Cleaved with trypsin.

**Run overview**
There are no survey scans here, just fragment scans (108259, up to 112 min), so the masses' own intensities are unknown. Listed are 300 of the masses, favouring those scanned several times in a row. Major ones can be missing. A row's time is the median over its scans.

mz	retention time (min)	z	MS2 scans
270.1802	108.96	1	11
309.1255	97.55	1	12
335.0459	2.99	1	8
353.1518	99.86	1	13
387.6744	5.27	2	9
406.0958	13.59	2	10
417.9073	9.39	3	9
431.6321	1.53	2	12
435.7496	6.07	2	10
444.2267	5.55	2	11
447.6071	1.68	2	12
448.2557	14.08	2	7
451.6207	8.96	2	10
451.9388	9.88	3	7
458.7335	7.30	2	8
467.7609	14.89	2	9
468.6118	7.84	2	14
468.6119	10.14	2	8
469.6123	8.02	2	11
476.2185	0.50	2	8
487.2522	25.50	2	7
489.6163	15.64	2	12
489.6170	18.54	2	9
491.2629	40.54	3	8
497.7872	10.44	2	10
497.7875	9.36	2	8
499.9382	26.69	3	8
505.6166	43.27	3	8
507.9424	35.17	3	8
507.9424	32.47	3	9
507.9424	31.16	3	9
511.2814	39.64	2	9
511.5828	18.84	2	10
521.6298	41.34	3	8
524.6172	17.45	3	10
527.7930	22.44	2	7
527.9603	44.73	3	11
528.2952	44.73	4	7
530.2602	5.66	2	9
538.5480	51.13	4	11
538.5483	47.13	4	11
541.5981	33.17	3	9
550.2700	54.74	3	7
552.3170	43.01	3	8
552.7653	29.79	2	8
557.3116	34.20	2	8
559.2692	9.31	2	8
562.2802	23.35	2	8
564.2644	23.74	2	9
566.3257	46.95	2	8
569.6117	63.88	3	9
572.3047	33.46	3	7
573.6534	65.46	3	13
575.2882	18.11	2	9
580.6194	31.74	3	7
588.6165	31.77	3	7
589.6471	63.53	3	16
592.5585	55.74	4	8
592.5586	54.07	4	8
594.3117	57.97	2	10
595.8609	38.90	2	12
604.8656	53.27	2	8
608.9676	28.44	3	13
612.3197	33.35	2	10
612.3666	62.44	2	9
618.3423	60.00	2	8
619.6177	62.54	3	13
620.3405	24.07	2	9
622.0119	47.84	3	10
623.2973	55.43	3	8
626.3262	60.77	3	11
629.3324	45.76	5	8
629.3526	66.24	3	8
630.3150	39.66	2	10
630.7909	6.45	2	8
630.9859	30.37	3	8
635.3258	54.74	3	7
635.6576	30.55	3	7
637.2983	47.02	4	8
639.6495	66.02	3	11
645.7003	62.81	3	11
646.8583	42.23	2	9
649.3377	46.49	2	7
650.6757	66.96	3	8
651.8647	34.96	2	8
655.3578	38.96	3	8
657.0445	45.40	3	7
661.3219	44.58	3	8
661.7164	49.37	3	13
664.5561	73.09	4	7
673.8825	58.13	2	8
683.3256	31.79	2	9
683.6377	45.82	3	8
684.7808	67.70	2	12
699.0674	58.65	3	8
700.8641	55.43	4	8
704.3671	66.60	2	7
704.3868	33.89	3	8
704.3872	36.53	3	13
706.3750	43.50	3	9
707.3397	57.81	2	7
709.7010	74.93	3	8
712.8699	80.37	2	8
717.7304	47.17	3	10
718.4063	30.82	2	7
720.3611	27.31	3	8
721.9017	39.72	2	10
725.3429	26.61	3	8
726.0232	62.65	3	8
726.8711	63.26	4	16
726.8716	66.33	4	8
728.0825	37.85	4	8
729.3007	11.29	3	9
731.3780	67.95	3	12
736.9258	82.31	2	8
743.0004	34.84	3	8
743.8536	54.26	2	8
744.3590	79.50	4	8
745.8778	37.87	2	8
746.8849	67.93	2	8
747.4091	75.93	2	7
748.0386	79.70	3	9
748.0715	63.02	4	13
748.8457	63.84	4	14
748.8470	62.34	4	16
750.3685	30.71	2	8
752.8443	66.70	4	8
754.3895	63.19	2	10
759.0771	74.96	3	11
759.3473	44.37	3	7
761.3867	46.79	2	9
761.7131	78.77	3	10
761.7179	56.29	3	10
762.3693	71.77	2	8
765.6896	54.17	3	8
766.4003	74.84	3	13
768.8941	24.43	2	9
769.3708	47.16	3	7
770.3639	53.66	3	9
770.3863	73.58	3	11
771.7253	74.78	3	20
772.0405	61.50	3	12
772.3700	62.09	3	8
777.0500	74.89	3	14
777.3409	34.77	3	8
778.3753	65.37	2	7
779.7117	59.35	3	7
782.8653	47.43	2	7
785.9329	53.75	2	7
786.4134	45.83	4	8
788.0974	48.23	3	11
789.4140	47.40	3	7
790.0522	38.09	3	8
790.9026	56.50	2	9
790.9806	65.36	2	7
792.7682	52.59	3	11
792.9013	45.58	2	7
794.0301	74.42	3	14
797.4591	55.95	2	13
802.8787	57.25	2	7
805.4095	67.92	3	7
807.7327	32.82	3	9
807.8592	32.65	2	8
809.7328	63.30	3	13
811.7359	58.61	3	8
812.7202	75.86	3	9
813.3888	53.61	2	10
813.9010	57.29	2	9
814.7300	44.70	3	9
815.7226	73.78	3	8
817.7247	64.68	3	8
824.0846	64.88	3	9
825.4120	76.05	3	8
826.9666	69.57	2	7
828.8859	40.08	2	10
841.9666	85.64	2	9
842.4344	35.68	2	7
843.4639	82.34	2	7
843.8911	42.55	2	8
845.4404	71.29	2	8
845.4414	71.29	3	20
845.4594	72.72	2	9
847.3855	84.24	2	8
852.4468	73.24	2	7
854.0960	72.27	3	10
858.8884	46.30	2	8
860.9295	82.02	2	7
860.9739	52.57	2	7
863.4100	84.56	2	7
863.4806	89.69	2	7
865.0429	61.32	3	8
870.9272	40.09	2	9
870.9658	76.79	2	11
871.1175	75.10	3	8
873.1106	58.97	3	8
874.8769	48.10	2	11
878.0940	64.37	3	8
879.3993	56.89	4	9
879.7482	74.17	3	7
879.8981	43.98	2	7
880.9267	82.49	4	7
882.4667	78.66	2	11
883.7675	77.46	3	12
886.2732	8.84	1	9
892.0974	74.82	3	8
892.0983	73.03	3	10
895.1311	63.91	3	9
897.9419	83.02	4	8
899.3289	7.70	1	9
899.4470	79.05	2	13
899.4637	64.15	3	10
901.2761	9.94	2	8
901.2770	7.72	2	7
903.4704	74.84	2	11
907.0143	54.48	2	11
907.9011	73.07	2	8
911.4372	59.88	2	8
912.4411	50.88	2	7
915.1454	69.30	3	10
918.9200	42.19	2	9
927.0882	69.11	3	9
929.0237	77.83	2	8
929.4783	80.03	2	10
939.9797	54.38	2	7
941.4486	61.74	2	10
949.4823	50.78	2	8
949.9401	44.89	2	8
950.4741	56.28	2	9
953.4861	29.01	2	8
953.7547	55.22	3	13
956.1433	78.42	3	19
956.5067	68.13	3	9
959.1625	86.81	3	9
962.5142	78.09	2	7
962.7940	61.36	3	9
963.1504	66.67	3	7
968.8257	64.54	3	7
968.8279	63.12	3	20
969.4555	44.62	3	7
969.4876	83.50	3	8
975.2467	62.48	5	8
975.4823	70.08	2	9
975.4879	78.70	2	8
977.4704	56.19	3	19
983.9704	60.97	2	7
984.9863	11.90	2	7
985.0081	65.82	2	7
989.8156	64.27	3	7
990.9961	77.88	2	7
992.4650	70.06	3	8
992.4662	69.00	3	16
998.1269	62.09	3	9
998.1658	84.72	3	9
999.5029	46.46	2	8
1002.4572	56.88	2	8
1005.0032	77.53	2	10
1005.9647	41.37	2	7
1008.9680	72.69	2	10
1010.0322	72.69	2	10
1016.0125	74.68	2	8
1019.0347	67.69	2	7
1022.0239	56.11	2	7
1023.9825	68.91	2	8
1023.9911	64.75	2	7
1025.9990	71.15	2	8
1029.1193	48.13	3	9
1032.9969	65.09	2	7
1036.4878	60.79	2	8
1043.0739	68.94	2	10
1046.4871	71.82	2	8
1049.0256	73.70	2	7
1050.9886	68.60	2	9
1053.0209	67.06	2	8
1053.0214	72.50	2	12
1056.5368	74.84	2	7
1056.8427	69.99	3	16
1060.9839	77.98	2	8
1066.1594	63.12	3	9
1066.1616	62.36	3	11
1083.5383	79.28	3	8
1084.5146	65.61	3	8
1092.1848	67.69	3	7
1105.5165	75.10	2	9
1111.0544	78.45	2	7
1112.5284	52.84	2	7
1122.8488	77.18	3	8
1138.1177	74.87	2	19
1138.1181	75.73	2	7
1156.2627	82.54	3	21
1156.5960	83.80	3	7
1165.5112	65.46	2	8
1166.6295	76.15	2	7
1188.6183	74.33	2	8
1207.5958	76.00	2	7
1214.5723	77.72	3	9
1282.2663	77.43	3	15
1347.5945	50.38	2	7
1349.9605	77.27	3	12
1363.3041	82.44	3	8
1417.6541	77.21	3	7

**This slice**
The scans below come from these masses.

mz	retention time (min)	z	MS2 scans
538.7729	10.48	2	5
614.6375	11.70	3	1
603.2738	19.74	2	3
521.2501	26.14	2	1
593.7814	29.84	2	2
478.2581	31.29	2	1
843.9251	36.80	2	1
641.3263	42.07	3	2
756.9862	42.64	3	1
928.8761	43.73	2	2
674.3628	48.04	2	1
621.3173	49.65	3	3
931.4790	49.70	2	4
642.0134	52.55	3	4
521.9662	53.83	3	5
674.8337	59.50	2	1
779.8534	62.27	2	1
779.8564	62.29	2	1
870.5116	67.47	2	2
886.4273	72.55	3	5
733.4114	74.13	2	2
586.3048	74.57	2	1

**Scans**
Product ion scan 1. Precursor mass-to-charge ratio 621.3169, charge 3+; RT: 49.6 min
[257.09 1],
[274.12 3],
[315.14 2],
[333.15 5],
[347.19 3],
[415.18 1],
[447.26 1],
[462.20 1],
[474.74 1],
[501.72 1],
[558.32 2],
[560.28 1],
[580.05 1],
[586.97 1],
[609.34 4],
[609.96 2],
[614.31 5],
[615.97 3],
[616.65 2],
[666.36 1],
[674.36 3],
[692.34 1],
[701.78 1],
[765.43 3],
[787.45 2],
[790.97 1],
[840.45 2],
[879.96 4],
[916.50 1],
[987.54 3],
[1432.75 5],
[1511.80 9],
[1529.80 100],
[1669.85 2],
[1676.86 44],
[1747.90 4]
Peaks accounted for:
* 674.36 = y6
* 787.45 = y7
* 916.50 = y8
* 987.54 = y9
* 558.32 = y10^2
* 666.36 = y12^2
* 1432.75 = y13
* 1529.80 = y14
* 1676.86 = y15
* 1747.90 = y16
* 333.15 = b3
* 1511.80 = y14-H2O
* 415.18 = internal PTDT
Rank 1: NAFPTDTKAELDLVEAK [0.99]

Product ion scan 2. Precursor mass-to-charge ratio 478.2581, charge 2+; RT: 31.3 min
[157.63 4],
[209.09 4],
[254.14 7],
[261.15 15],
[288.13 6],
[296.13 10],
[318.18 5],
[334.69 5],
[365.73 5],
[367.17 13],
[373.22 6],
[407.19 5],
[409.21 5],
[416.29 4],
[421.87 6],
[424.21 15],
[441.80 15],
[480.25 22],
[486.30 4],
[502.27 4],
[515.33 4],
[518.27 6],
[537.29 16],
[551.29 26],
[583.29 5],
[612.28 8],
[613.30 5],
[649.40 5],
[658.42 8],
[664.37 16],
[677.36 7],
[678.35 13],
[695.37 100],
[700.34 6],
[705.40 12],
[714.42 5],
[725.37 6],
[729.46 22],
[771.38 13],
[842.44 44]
Peaks accounted for:
* 261.15 = y2
* 424.21 = y3
* 537.29 = y4
* 842.44 = y7
* 318.18 = b3
* 695.37 = b6
* 407.19 = y3-NH3
* 678.35 = y6-NH3
* 677.36 = b6-H2O
Rank 1: LFGTLYNK [0.99]

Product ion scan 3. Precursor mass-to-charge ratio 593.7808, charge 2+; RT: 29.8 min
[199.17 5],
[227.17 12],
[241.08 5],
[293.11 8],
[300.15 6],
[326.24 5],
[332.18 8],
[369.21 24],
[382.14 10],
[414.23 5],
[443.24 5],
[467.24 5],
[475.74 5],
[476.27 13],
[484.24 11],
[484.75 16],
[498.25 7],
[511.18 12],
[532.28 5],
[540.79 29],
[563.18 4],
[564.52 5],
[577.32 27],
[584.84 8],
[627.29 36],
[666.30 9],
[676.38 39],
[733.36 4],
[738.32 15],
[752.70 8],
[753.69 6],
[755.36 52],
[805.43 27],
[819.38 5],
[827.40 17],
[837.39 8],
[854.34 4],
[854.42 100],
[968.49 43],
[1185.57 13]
Peaks accounted for:
* 476.27 = y4
* 577.32 = y5
* 676.38 = y6
* 805.43 = y7
* 968.49 = y8
* 484.75 = y8^2
* 382.14 = b3
* 511.18 = b4
* 475.74 = y8-H2O^2
Rank 1: SMYEVTTLDK [0.99]

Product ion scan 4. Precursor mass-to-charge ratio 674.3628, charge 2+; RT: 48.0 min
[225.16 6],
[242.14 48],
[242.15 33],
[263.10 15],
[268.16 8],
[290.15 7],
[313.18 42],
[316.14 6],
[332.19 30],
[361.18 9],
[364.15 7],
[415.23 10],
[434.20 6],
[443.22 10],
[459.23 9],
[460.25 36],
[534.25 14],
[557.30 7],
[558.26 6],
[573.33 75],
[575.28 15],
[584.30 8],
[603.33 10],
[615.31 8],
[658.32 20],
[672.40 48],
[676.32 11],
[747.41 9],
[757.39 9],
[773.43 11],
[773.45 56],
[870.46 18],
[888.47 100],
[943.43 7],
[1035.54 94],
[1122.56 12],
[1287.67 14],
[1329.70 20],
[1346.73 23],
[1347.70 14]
Peaks accounted for:
* 332.19 = y3
* 573.33 = y5
* 672.40 = y6
* 773.45 = y7
* 1035.54 = y9
* 603.33 = y11^2
* 242.15 = b3
* 313.18 = b4
* 460.25 = b5
* 575.28 = b6
* 676.32 = b7
* 888.47 = b9
* 443.22 = y4-NH3
* 658.32 = b7-H2O
* 757.39 = b8-H2O
* 870.46 = b9-H2O
* 263.10 = internal FD
* 316.14 = internal DTV
* 364.15 = internal FDT
Rank 1: AAVAFDTVLQNAK [0.99]

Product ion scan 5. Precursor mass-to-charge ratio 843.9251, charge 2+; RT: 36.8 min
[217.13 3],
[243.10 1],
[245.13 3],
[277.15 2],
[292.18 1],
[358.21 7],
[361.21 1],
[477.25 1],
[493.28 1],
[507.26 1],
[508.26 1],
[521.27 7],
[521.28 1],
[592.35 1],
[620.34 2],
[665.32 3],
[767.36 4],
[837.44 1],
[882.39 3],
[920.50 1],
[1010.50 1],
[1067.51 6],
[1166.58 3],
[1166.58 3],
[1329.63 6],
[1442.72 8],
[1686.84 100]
Peaks accounted for:
* 767.36 = y6
* 882.39 = y7
* 1010.50 = y8
* 1067.51 = y9
* 1166.58 = y10
* 1329.63 = y11
* 665.32 = y11^2
* 1442.72 = y12
* 358.21 = b3
* 521.28 = b4
* 620.34 = b5
* 920.50 = b8
* 245.13 = y2-NH3
* 217.13 = a2
* 493.28 = a4
* 592.35 = a5
* 1686.84 = precursor
Rank 1: MIIYVGKDYQDVSR [0.99]

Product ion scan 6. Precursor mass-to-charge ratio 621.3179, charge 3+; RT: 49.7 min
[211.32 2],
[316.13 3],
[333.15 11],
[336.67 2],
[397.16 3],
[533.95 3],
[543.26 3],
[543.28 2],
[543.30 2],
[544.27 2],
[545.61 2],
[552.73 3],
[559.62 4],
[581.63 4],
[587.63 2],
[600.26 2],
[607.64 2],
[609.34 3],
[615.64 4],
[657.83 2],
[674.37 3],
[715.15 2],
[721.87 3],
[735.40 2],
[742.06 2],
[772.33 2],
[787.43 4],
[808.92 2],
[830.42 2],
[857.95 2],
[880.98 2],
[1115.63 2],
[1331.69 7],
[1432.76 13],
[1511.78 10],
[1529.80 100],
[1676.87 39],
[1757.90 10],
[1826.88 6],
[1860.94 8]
The same precursor as scan 1 and at about the same time. Recurring here: that scan's b3, y6, y13, y14 and y15.
Peaks accounted for:
* 674.37 = y6
* 1115.63 = y10
* 1331.69 = y12
* 1432.76 = y13
* 1529.80 = y14
* 1676.87 = y15
* 559.62 = y15^3
* 333.15 = b3
* 1511.78 = y14-H2O
* 830.42 = y15-NH3^2
* 316.13 = b3-NH3
* 615.64 = precursor-NH3^3
* 543.28 = internal PTDTK
Rank 1: NAFPTDTKAELDLVEAK [0.90]

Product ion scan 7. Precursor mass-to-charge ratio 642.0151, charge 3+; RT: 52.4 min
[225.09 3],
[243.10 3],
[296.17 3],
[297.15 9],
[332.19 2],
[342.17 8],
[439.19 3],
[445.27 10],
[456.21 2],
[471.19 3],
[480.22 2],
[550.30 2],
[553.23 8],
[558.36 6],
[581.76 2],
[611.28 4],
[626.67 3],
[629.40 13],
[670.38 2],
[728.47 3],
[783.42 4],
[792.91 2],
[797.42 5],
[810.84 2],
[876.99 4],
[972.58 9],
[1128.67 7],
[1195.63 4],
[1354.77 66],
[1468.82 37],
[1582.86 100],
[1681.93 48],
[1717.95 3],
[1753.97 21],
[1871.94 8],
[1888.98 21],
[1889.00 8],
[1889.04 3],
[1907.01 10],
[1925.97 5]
Peaks accounted for:
* 332.19 = y4
* 445.27 = y5
* 558.36 = y6
* 629.40 = y7
* 728.47 = y8
* 972.58 = y10
* 1128.67 = y11
* 1354.77 = y13
* 1468.82 = y14
* 1582.86 = y15
* 1681.93 = y16
* 876.99 = y17^2
* 243.10 = b3
* 342.17 = b4
* 456.21 = b5
* 783.42 = y15-NH3^2
* 439.19 = b5-NH3
* 553.23 = b6-NH3
Rank 1: GNAVNNPERPFVAILGGAK [0.99]

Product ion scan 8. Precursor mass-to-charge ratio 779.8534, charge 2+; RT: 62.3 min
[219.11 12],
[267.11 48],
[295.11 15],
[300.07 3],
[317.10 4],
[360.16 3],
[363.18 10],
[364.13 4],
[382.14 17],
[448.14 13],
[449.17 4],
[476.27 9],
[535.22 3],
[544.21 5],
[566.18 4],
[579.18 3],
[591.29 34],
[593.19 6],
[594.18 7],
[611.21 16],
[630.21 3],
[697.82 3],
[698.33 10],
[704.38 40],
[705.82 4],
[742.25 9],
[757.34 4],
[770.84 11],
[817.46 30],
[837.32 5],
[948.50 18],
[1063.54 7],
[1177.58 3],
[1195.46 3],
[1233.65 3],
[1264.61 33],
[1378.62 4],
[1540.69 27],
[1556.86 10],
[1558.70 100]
Peaks accounted for:
* 363.18 = y3
* 476.27 = y4
* 591.29 = y5
* 704.38 = y6
* 817.46 = y7
* 948.50 = y8
* 1063.54 = y9
* 1177.58 = y10
* 1264.61 = y11
* 698.33 = y12^2
* 295.11 = b2
* 382.14 = b3
* 611.21 = b5
* 742.25 = b6
* 1378.62 = y12-NH3
* 364.13 = b3-H2O
* 593.19 = b5-H2O
* 594.18 = b5-NH3
* 837.32 = b7-H2O
* 267.11 = a2
* 770.84 = precursor-H2O^2
* 1558.70 = precursor
* 360.16 = internal DML
* 448.14 = internal MSND
Rank 1: YMSNDMLLDLTDK [0.99]

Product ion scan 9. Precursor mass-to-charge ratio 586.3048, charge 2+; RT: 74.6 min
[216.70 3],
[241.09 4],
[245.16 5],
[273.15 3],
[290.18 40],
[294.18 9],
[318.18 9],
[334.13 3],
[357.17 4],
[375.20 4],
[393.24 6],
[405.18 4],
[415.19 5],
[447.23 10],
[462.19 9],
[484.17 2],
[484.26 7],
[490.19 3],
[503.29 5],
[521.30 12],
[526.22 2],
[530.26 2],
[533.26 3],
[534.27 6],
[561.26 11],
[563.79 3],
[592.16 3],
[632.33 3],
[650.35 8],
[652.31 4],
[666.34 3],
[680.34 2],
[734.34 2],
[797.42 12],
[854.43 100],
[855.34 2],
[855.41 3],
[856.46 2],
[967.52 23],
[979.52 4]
Peaks accounted for:
* 294.18 = y2
* 393.24 = y3
* 521.30 = y4
* 650.35 = y5
* 797.42 = y6
* 854.43 = y7
* 967.52 = y8
* 484.26 = y8^2
* 318.18 = b2
* 375.20 = b3
* 503.29 = y4-H2O
* 290.18 = a2
* 357.17 = internal EQV
* 405.18 = internal FEQ
Rank 1: [Carbamidomethyl]-FLGFEQVFK [0.90]

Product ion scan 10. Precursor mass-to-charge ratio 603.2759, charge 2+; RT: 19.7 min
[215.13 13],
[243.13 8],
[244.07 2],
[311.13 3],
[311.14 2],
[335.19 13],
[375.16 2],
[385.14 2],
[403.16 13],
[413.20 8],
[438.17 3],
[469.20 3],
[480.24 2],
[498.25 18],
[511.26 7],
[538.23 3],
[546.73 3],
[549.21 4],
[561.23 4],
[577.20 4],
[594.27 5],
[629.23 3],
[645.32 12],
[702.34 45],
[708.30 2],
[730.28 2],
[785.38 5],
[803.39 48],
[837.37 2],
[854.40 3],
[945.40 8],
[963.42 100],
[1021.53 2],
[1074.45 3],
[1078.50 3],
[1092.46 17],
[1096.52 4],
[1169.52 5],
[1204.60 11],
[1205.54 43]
Peaks accounted for:
* 335.19 = y3
* 498.25 = y4
* 645.32 = y5
* 702.34 = y6
* 803.39 = y7
* 963.42 = y8
* 1092.46 = y9
* 546.73 = y9^2
* 243.13 = b2
* 403.16 = b3
* 561.23 = b5
* 708.30 = b6
* 480.24 = y4-H2O
* 785.38 = y7-H2O
* 945.40 = y8-H2O
* 1074.45 = y9-H2O
* 538.23 = y9-NH3^2
* 385.14 = b3-H2O
* 375.16 = a3
* 594.27 = precursor-H2O^2
* 1205.54 = precursor
* 469.20 = internal TGFY
Rank 1: LEC[Carbamidomethyl]TGFYTSK [0.99]

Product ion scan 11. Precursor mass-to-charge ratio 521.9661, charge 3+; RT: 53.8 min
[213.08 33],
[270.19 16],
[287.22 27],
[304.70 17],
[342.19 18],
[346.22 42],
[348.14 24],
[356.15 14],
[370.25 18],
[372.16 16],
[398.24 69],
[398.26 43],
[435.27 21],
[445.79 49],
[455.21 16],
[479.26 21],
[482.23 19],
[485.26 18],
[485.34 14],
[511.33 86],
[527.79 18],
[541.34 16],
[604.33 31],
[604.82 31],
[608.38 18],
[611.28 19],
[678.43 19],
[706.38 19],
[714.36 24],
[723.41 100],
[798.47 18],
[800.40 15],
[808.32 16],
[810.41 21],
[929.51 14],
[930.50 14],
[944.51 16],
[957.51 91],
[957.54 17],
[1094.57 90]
Peaks accounted for:
* 678.43 = y6
* 270.19 = b2
* 398.24 = b3
* 511.33 = b4
* 608.38 = b5
* 304.70 = b5^2
* 723.41 = b6
* 957.51 = b8
* 479.26 = b8^2
* 1094.57 = b9
* 604.33 = b10^2
* 706.38 = b6-NH3
* 370.25 = a3
* 929.51 = a8
* 435.27 = internal AHLL
Rank 1: RIQIPDYAHLLPK [0.99]

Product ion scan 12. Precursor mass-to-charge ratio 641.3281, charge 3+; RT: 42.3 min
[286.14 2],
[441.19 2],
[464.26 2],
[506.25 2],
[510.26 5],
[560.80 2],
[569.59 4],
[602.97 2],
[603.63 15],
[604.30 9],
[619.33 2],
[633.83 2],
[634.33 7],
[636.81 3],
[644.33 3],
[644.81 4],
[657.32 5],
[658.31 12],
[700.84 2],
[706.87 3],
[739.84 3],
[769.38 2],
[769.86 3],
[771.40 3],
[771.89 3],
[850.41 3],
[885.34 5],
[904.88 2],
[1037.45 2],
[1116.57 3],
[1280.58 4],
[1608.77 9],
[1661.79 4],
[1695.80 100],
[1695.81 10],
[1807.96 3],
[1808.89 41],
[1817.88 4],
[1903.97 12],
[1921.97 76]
Peaks accounted for:
* 510.26 = y4
* 657.32 = y5
* 700.84 = y11^2
* 769.38 = y12^2
* 1608.77 = y13
* 1695.81 = y14
* 1808.89 = y15
* 603.63 = y15^3
* 706.87 = b12^2
Rank 1: IISAHREPDVFFEYAK [0.99]

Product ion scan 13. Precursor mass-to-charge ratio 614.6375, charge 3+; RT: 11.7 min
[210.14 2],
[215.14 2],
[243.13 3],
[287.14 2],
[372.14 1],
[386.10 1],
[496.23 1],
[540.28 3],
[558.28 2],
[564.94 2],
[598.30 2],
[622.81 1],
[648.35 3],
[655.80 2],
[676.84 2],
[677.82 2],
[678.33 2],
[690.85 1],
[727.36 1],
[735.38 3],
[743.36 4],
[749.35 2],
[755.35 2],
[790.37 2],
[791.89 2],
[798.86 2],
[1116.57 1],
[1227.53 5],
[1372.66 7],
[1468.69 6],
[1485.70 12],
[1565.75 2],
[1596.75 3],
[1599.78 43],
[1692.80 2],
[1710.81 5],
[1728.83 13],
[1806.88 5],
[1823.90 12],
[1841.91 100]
Peaks accounted for:
* 648.35 = y6
* 735.38 = y7
* 558.28 = y10^2
* 622.81 = y11^2
* 1372.66 = y12
* 1599.78 = y14
* 1728.83 = y15
* 243.13 = b2
* 727.36 = b6
* 690.85 = b12^2
* 755.35 = b13^2
* 1596.75 = b14
* 798.86 = b14^2
* 677.82 = y12-H2O^2
* 678.33 = y12-NH3^2
* 1468.69 = y13-H2O
* 791.89 = y14-NH3^2
* 1710.81 = y15-H2O
* 790.37 = b14-NH3^2
* 215.14 = a2
* 1841.91 = precursor
Rank 1: LELNQEKDHSSVESVK [0.99]

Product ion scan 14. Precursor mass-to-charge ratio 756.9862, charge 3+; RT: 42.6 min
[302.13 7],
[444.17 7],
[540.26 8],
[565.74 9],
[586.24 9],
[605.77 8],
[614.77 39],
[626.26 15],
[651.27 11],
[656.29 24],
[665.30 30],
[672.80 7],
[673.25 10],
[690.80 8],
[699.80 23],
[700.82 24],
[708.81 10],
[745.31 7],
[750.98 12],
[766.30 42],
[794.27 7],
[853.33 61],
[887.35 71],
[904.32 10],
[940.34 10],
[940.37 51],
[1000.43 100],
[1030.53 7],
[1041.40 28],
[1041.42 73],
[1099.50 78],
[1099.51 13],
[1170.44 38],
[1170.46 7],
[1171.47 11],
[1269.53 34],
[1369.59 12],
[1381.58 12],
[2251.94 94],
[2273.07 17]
Peaks accounted for:
* 651.27 = y5
* 766.30 = y6
* 853.33 = y7
* 940.37 = y8
* 1041.42 = y9
* 1170.46 = y10
* 1269.53 = y11
* 586.24 = b5
* 673.25 = b6
* 887.35 = b8
* 444.17 = b8^2
* 1000.43 = b9
* 1099.51 = b10
* 614.77 = b11^2
* 665.30 = b12^2
* 708.81 = b13^2
* 626.26 = y11-H2O^2
* 605.77 = b11-H2O^2
* 656.29 = b12-H2O^2
* 699.80 = b13-H2O^2
* 750.98 = precursor-H2O^3
Rank 1: DHEGFSVDIVETSSDDC[Carbamidomethyl]QTK [0.99]

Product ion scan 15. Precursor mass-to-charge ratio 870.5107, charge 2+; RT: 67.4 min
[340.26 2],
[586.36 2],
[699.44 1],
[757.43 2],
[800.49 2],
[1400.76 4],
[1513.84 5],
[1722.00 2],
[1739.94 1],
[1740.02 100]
Peaks accounted for:
* 586.36 = y5
* 699.44 = y6
* 800.49 = y7
* 1400.76 = y12
* 1513.84 = y13
* 757.43 = y13^2
* 340.26 = b3
* 1740.02 = precursor
Rank 1: ILILDKDETLAQVLR [0.90]

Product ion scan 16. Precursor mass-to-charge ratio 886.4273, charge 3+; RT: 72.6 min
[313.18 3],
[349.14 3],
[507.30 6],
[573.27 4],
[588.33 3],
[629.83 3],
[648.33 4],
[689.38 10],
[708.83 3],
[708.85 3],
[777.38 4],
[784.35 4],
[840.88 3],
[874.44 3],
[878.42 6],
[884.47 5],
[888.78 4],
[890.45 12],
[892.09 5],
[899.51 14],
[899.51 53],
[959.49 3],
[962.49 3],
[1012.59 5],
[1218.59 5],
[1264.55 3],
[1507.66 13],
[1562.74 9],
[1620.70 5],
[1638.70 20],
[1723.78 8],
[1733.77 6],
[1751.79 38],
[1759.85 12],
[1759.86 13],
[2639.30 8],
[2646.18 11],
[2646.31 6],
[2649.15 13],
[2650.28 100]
Peaks accounted for:
* 648.33 = b6
* 890.45 = b8
* 1218.59 = b11
* 629.83 = y11-H2O^2
Rank 1: GFKSDIEIAQEC[Carbamidomethyl]TM[Oxidation]EPITKIAEK selected as M+3 [0.55] or something unlisted [0.45]

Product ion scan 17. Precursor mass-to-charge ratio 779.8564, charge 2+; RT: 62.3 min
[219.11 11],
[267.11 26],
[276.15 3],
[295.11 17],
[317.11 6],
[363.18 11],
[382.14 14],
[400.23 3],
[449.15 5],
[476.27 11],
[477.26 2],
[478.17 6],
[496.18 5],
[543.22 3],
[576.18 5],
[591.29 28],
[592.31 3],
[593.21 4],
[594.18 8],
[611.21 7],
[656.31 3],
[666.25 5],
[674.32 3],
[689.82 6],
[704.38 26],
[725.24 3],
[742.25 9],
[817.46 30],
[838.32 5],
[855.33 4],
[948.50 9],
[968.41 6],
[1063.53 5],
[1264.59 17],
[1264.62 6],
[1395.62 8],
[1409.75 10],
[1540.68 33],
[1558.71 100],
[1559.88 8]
The same precursor as scan 8 and at about the same time. Recurring here: scan 8's y3, y4, y5, y6, y7, y8, y9 and y11.
Peaks accounted for:
* 363.18 = y3
* 476.27 = y4
* 591.29 = y5
* 704.38 = y6
* 817.46 = y7
* 948.50 = y8
* 1063.53 = y9
* 1264.62 = y11
* 1395.62 = y12
* 295.11 = b2
* 382.14 = b3
* 496.18 = b4
* 611.21 = b5
* 742.25 = b6
* 855.33 = b7
* 968.41 = b8
* 400.23 = y7-H2O^2
* 689.82 = y12-NH3^2
* 478.17 = b4-H2O
* 593.21 = b5-H2O
* 594.18 = b5-NH3
* 725.24 = b6-NH3
* 838.32 = b7-NH3
* 267.11 = a2
* 1558.71 = precursor
* 317.11 = internal SND
Rank 1: YMSNDMLLDLTDK [0.99]

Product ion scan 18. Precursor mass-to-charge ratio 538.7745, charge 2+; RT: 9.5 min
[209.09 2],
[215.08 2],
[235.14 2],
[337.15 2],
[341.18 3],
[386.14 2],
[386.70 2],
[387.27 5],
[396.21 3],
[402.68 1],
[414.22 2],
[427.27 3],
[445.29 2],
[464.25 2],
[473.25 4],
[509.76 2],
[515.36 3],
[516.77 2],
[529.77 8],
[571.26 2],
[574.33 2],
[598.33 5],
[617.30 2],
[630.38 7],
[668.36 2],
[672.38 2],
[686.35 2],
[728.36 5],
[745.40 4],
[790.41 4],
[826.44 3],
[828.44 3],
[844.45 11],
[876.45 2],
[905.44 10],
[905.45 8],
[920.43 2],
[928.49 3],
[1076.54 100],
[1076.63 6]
Peaks accounted for:
* 745.40 = y6
* 844.45 = y7
* 473.25 = y8^2
* 728.36 = y6-NH3
* 826.44 = y7-H2O
* 414.22 = y7-NH3^2
* 928.49 = y8-NH3
* 464.25 = y8-H2O^2
* 529.77 = precursor-H2O^2
Rank 1: MTVEGDLRR [0.75] or something unlisted [0.25]

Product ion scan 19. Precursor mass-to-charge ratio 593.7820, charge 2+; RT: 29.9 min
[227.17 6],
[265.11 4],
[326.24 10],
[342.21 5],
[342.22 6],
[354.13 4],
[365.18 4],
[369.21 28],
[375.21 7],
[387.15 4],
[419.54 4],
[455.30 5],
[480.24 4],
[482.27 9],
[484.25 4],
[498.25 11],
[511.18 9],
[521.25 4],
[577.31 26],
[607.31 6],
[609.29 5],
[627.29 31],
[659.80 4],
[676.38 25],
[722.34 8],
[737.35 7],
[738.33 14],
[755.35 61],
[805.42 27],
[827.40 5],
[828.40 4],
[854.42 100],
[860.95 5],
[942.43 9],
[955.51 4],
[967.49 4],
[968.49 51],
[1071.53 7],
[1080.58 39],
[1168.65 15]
The same precursor as scan 3 and at about the same time. The peaks in common include that scan's b4, y5, y6, y7 and y8.
Peaks accounted for:
* 375.21 = y3
* 577.31 = y5
* 676.38 = y6
* 805.42 = y7
* 968.49 = y8
* 511.18 = b4
Rank 1: SMYEVTTLDK [0.90]

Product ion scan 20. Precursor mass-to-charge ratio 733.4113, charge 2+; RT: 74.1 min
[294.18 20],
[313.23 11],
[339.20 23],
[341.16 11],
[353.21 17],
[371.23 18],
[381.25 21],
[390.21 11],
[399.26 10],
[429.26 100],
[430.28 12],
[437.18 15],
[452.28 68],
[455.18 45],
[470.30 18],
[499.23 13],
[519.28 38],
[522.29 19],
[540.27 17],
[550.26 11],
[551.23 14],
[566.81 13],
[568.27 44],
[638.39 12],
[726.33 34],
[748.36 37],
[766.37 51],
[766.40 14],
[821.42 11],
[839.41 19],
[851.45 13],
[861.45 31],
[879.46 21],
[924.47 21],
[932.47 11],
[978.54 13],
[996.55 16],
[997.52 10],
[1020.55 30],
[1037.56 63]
Peaks accounted for:
* 429.26 = y4
* 996.55 = y10
* 399.26 = b4
* 470.30 = b5
* 638.39 = b7
* 924.47 = b10
* 1037.56 = b11
* 978.54 = y10-H2O
* 381.25 = b4-H2O
* 452.28 = b5-H2O
* 1020.55 = b11-NH3
* 371.23 = internal VISA
* 455.18 = internal PAGND
* 568.27 = internal PAGNDL
Rank 1: VVISAPAGNDLPTIV [0.90]

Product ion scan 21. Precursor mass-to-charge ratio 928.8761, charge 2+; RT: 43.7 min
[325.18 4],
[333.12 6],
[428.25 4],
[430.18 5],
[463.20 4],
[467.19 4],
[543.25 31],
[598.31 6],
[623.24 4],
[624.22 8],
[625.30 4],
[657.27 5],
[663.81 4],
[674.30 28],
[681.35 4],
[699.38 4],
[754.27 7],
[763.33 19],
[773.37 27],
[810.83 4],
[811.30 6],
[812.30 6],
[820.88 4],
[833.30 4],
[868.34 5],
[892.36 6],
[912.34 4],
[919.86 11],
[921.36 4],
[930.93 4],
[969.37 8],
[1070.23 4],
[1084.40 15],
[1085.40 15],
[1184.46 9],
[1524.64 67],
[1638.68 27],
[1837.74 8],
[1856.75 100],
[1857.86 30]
Peaks accounted for:
* 463.20 = y4
* 623.24 = y5
* 754.27 = y6
* 811.30 = y7
* 912.34 = y8
* 969.37 = y9
* 1084.40 = y10
* 1524.64 = y14
* 1638.68 = y15
* 333.12 = b3
* 430.18 = b4
* 543.25 = b5
* 674.30 = b6
* 773.37 = b7
* 810.83 = y15-H2O^2
* 657.27 = b6-NH3
* 919.86 = precursor-H2O^2
* 1856.75 = precursor
* 325.18 = internal NPI
* 1085.40 = y10 M+1
Rank 1: SMNPIMVDGTGMC[Carbamidomethyl]GAC[Carbamidomethyl]R [0.99]

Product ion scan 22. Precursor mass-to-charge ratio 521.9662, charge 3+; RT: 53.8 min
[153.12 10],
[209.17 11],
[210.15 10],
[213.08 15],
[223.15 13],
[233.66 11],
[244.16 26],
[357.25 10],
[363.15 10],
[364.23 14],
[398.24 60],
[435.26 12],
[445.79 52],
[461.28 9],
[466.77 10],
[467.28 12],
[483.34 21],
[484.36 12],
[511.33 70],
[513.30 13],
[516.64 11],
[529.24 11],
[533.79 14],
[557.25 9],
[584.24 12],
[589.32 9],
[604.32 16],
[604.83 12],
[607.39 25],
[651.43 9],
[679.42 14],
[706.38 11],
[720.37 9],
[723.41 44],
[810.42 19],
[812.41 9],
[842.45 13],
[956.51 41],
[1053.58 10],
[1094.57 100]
Same precursor as scan 11 and at about the same time. Recurring here: that scan's b3, b4, b6, b9 and b10^2.
Peaks accounted for:
* 244.16 = y2
* 357.25 = y3
* 607.39 = y5
* 956.51 = y8
* 1053.58 = y9
* 398.24 = b3
* 511.33 = b4
* 723.41 = b6
* 1094.57 = b9
* 604.32 = b10^2
* 706.38 = b6-NH3
* 483.34 = a4
* 461.28 = internal HLLP
* 584.24 = internal PDYAH
Rank 1: RIQIPDYAHLLPK [0.99]

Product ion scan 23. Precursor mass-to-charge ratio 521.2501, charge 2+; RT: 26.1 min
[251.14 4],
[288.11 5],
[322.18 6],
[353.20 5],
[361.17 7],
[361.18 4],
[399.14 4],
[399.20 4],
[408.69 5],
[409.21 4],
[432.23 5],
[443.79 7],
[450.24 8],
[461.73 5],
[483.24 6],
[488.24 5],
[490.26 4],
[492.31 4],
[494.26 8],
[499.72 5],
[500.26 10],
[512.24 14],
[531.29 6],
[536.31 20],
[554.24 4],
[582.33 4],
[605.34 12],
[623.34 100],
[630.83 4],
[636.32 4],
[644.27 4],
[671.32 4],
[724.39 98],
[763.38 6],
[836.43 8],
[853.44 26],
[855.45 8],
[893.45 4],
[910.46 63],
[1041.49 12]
Peaks accounted for:
* 322.18 = y2
* 536.31 = y4
* 623.34 = y5
* 724.39 = y6
* 853.44 = y7
* 910.46 = y8
* 605.34 = y5-H2O
* 512.24 = precursor-H2O^2
Rank 1: MGETSTLFR [0.99]

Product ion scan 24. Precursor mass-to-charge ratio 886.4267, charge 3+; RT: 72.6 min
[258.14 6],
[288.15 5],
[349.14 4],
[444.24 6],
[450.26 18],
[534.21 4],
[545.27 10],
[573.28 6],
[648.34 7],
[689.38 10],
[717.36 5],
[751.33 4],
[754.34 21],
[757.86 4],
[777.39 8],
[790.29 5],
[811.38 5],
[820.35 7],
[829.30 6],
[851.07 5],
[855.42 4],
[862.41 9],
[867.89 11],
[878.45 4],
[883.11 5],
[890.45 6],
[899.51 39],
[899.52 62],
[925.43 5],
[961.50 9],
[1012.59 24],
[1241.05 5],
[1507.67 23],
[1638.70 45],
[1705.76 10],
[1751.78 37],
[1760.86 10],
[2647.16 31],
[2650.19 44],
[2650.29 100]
Peaks accounted for:
* 648.34 = b6
* 777.39 = b7
* 890.45 = b8
* 961.50 = b9
* 258.14 = y2-H2O
Rank 1: GFKSDIEIAQ[Deamidated]EC[Carbamidomethyl]TM[Oxidation]EPITKIAEK selected as M+2 [0.25] or GFKSDIEIAQEC[Carbamidomethyl]TM[Oxidation]EPITKIAEK selected as M+3 [0.20] or something unlisted [0.55]
The 1 Da shift has two readings: isotope or deamidation.

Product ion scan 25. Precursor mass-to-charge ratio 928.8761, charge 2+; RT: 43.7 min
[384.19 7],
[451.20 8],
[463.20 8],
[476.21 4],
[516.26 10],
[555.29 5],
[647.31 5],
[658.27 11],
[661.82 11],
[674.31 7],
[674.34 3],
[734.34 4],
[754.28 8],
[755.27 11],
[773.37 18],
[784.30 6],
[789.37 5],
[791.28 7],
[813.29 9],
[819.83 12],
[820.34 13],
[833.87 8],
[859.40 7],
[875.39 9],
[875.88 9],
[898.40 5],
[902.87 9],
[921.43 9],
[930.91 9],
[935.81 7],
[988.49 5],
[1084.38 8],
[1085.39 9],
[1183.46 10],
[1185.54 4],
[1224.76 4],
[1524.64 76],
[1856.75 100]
Same precursor as scan 21 and at about the same time. The peaks in common include scan 21's b6, b7, y6, y10 and y14.
Peaks accounted for:
* 754.28 = y6
* 1084.38 = y10
* 1183.46 = y11
* 1524.64 = y14
* 819.83 = y15^2
* 674.31 = b6
* 773.37 = b7
* 1856.75 = precursor
* 820.34 = y15^2 M+1
* 1085.39 = y10 M+1
Rank 1: SMNPIMVDGTGMC[Carbamidomethyl]GAC[Carbamidomethyl]R [0.75] or something unlisted [0.25]

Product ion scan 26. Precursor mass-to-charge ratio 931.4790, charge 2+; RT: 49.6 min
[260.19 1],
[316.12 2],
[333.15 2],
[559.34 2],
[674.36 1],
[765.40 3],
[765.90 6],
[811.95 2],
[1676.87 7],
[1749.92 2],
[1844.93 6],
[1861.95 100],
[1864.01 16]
Same neutral mass as scan 6, in a different charge state and at about the same time. The peaks in common include scan 6's b3, y6 and y15.
Peaks accounted for:
* 559.34 = y5
* 674.36 = y6
* 765.40 = y14^2
* 1676.87 = y15
* 333.15 = b3
* 316.12 = b3-NH3
* 1861.95 = precursor
Rank 1: NAFPTDTKAELDLVEAK [0.90]

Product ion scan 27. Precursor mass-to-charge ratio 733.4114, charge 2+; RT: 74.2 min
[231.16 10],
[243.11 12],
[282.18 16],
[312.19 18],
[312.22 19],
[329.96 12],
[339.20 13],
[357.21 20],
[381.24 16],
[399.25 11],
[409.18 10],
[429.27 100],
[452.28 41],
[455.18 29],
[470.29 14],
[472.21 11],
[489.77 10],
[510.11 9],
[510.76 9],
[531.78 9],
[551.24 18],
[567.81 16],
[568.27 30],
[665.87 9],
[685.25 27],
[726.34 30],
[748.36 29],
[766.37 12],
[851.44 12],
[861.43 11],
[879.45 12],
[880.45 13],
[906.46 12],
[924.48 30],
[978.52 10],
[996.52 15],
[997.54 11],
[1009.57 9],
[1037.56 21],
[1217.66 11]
Same precursor as scan 20 and at about the same time. The peaks in common include scan 20's b4, b5, b10, b11 and y4.
Peaks accounted for:
* 429.27 = y4
* 996.52 = y10
* 312.22 = b3
* 399.25 = b4
* 470.29 = b5
* 924.48 = b10
* 1037.56 = b11
* 978.52 = y10-H2O
* 381.24 = b4-H2O
* 452.28 = b5-H2O
* 906.46 = b10-H2O
* 1217.66 = b13-H2O
* 243.11 = internal AGN
* 312.19 = internal LPT
* 455.18 = internal PAGND
* 568.27 = internal PAGNDL
Rank 1: VVISAPAGNDLPTIV [0.90]

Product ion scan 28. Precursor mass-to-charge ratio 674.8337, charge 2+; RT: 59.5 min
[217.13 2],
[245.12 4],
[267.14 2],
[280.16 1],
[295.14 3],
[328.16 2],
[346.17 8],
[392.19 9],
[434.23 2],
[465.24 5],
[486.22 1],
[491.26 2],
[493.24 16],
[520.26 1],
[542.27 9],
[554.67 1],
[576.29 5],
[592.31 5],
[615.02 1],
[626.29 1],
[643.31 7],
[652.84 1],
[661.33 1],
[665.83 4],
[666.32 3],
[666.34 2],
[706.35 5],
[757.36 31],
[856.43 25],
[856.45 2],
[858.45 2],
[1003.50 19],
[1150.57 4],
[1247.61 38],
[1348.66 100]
Peaks accounted for:
* 542.27 = y4
* 643.31 = y5
* 757.36 = y6
* 856.43 = y7
* 1003.50 = y8
* 1150.57 = y9
* 1247.61 = y10
* 346.17 = b3
* 493.24 = b4
* 592.31 = b5
* 706.35 = b6
* 626.29 = y5-NH3
* 328.16 = b3-H2O
* 465.24 = a4
* 665.83 = precursor-H2O^2
* 666.32 = precursor-NH3^2
* 1348.66 = precursor
* 245.12 = internal PF
* 392.19 = internal PFF
* 491.26 = internal PFFV
Rank 1: TPFFVNTGFYR [0.99]

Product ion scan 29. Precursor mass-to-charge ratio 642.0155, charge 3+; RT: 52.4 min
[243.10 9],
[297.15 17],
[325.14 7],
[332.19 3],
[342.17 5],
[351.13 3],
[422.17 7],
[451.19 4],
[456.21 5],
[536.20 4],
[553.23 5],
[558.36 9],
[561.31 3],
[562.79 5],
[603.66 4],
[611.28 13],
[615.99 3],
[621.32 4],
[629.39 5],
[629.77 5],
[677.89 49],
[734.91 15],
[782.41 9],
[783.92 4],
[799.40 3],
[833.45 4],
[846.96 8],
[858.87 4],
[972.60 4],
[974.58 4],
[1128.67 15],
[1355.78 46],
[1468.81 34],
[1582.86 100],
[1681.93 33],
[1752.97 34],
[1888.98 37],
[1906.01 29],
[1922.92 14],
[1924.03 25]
Same precursor as scan 7 and at about the same time. The peaks in common include that scan's y4, y6, y7, y10, y11, y14, y15 and y16.
Peaks accounted for:
* 332.19 = y4
* 558.36 = y6
* 629.39 = y7
* 972.60 = y10
* 1128.67 = y11
* 677.89 = y13^2
* 1468.81 = y14
* 734.91 = y14^2
* 1582.86 = y15
* 1681.93 = y16
* 561.31 = y16^3
* 1752.97 = y17
* 243.10 = b3
* 342.17 = b4
* 456.21 = b5
* 325.14 = b4-NH3
* 553.23 = b6-NH3
* 1924.03 = precursor
Rank 1: GNAVNNPERPFVAILGGAK [0.99]

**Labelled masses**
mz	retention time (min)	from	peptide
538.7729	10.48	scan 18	MTVEGDLRR (uncertain)
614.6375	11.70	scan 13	LELNQEKDHSSVESVK
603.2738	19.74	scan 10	LEC[Carbamidomethyl]TGFYTSK
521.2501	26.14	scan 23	MGETSTLFR
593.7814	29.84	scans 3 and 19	SMYEVTTLDK
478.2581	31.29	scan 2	LFGTLYNK
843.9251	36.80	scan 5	MIIYVGKDYQDVSR
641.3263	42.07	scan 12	IISAHREPDVFFEYAK
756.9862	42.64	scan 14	DHEGFSVDIVETSSDDC[Carbamidomethyl]QTK
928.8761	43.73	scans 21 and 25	SMNPIMVDGTGMC[Carbamidomethyl]GAC[Carbamidomethyl]R
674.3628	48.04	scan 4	AAVAFDTVLQNAK
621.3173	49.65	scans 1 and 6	NAFPTDTKAELDLVEAK
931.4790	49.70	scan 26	NAFPTDTKAELDLVEAK
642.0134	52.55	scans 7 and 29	GNAVNNPERPFVAILGGAK
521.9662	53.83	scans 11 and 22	RIQIPDYAHLLPK
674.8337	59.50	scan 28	TPFFVNTGFYR
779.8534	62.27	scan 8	YMSNDMLLDLTDK
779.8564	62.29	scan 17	YMSNDMLLDLTDK
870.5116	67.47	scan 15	ILILDKDETLAQVLR
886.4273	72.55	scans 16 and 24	GFKSDIEIAQEC[Carbamidomethyl]TM[Oxidation]EPITKIAEK selected as M+3 (uncertain)
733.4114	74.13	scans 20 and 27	VVISAPAGNDLPTIV
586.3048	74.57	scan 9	[Carbamidomethyl]-FLGFEQVFK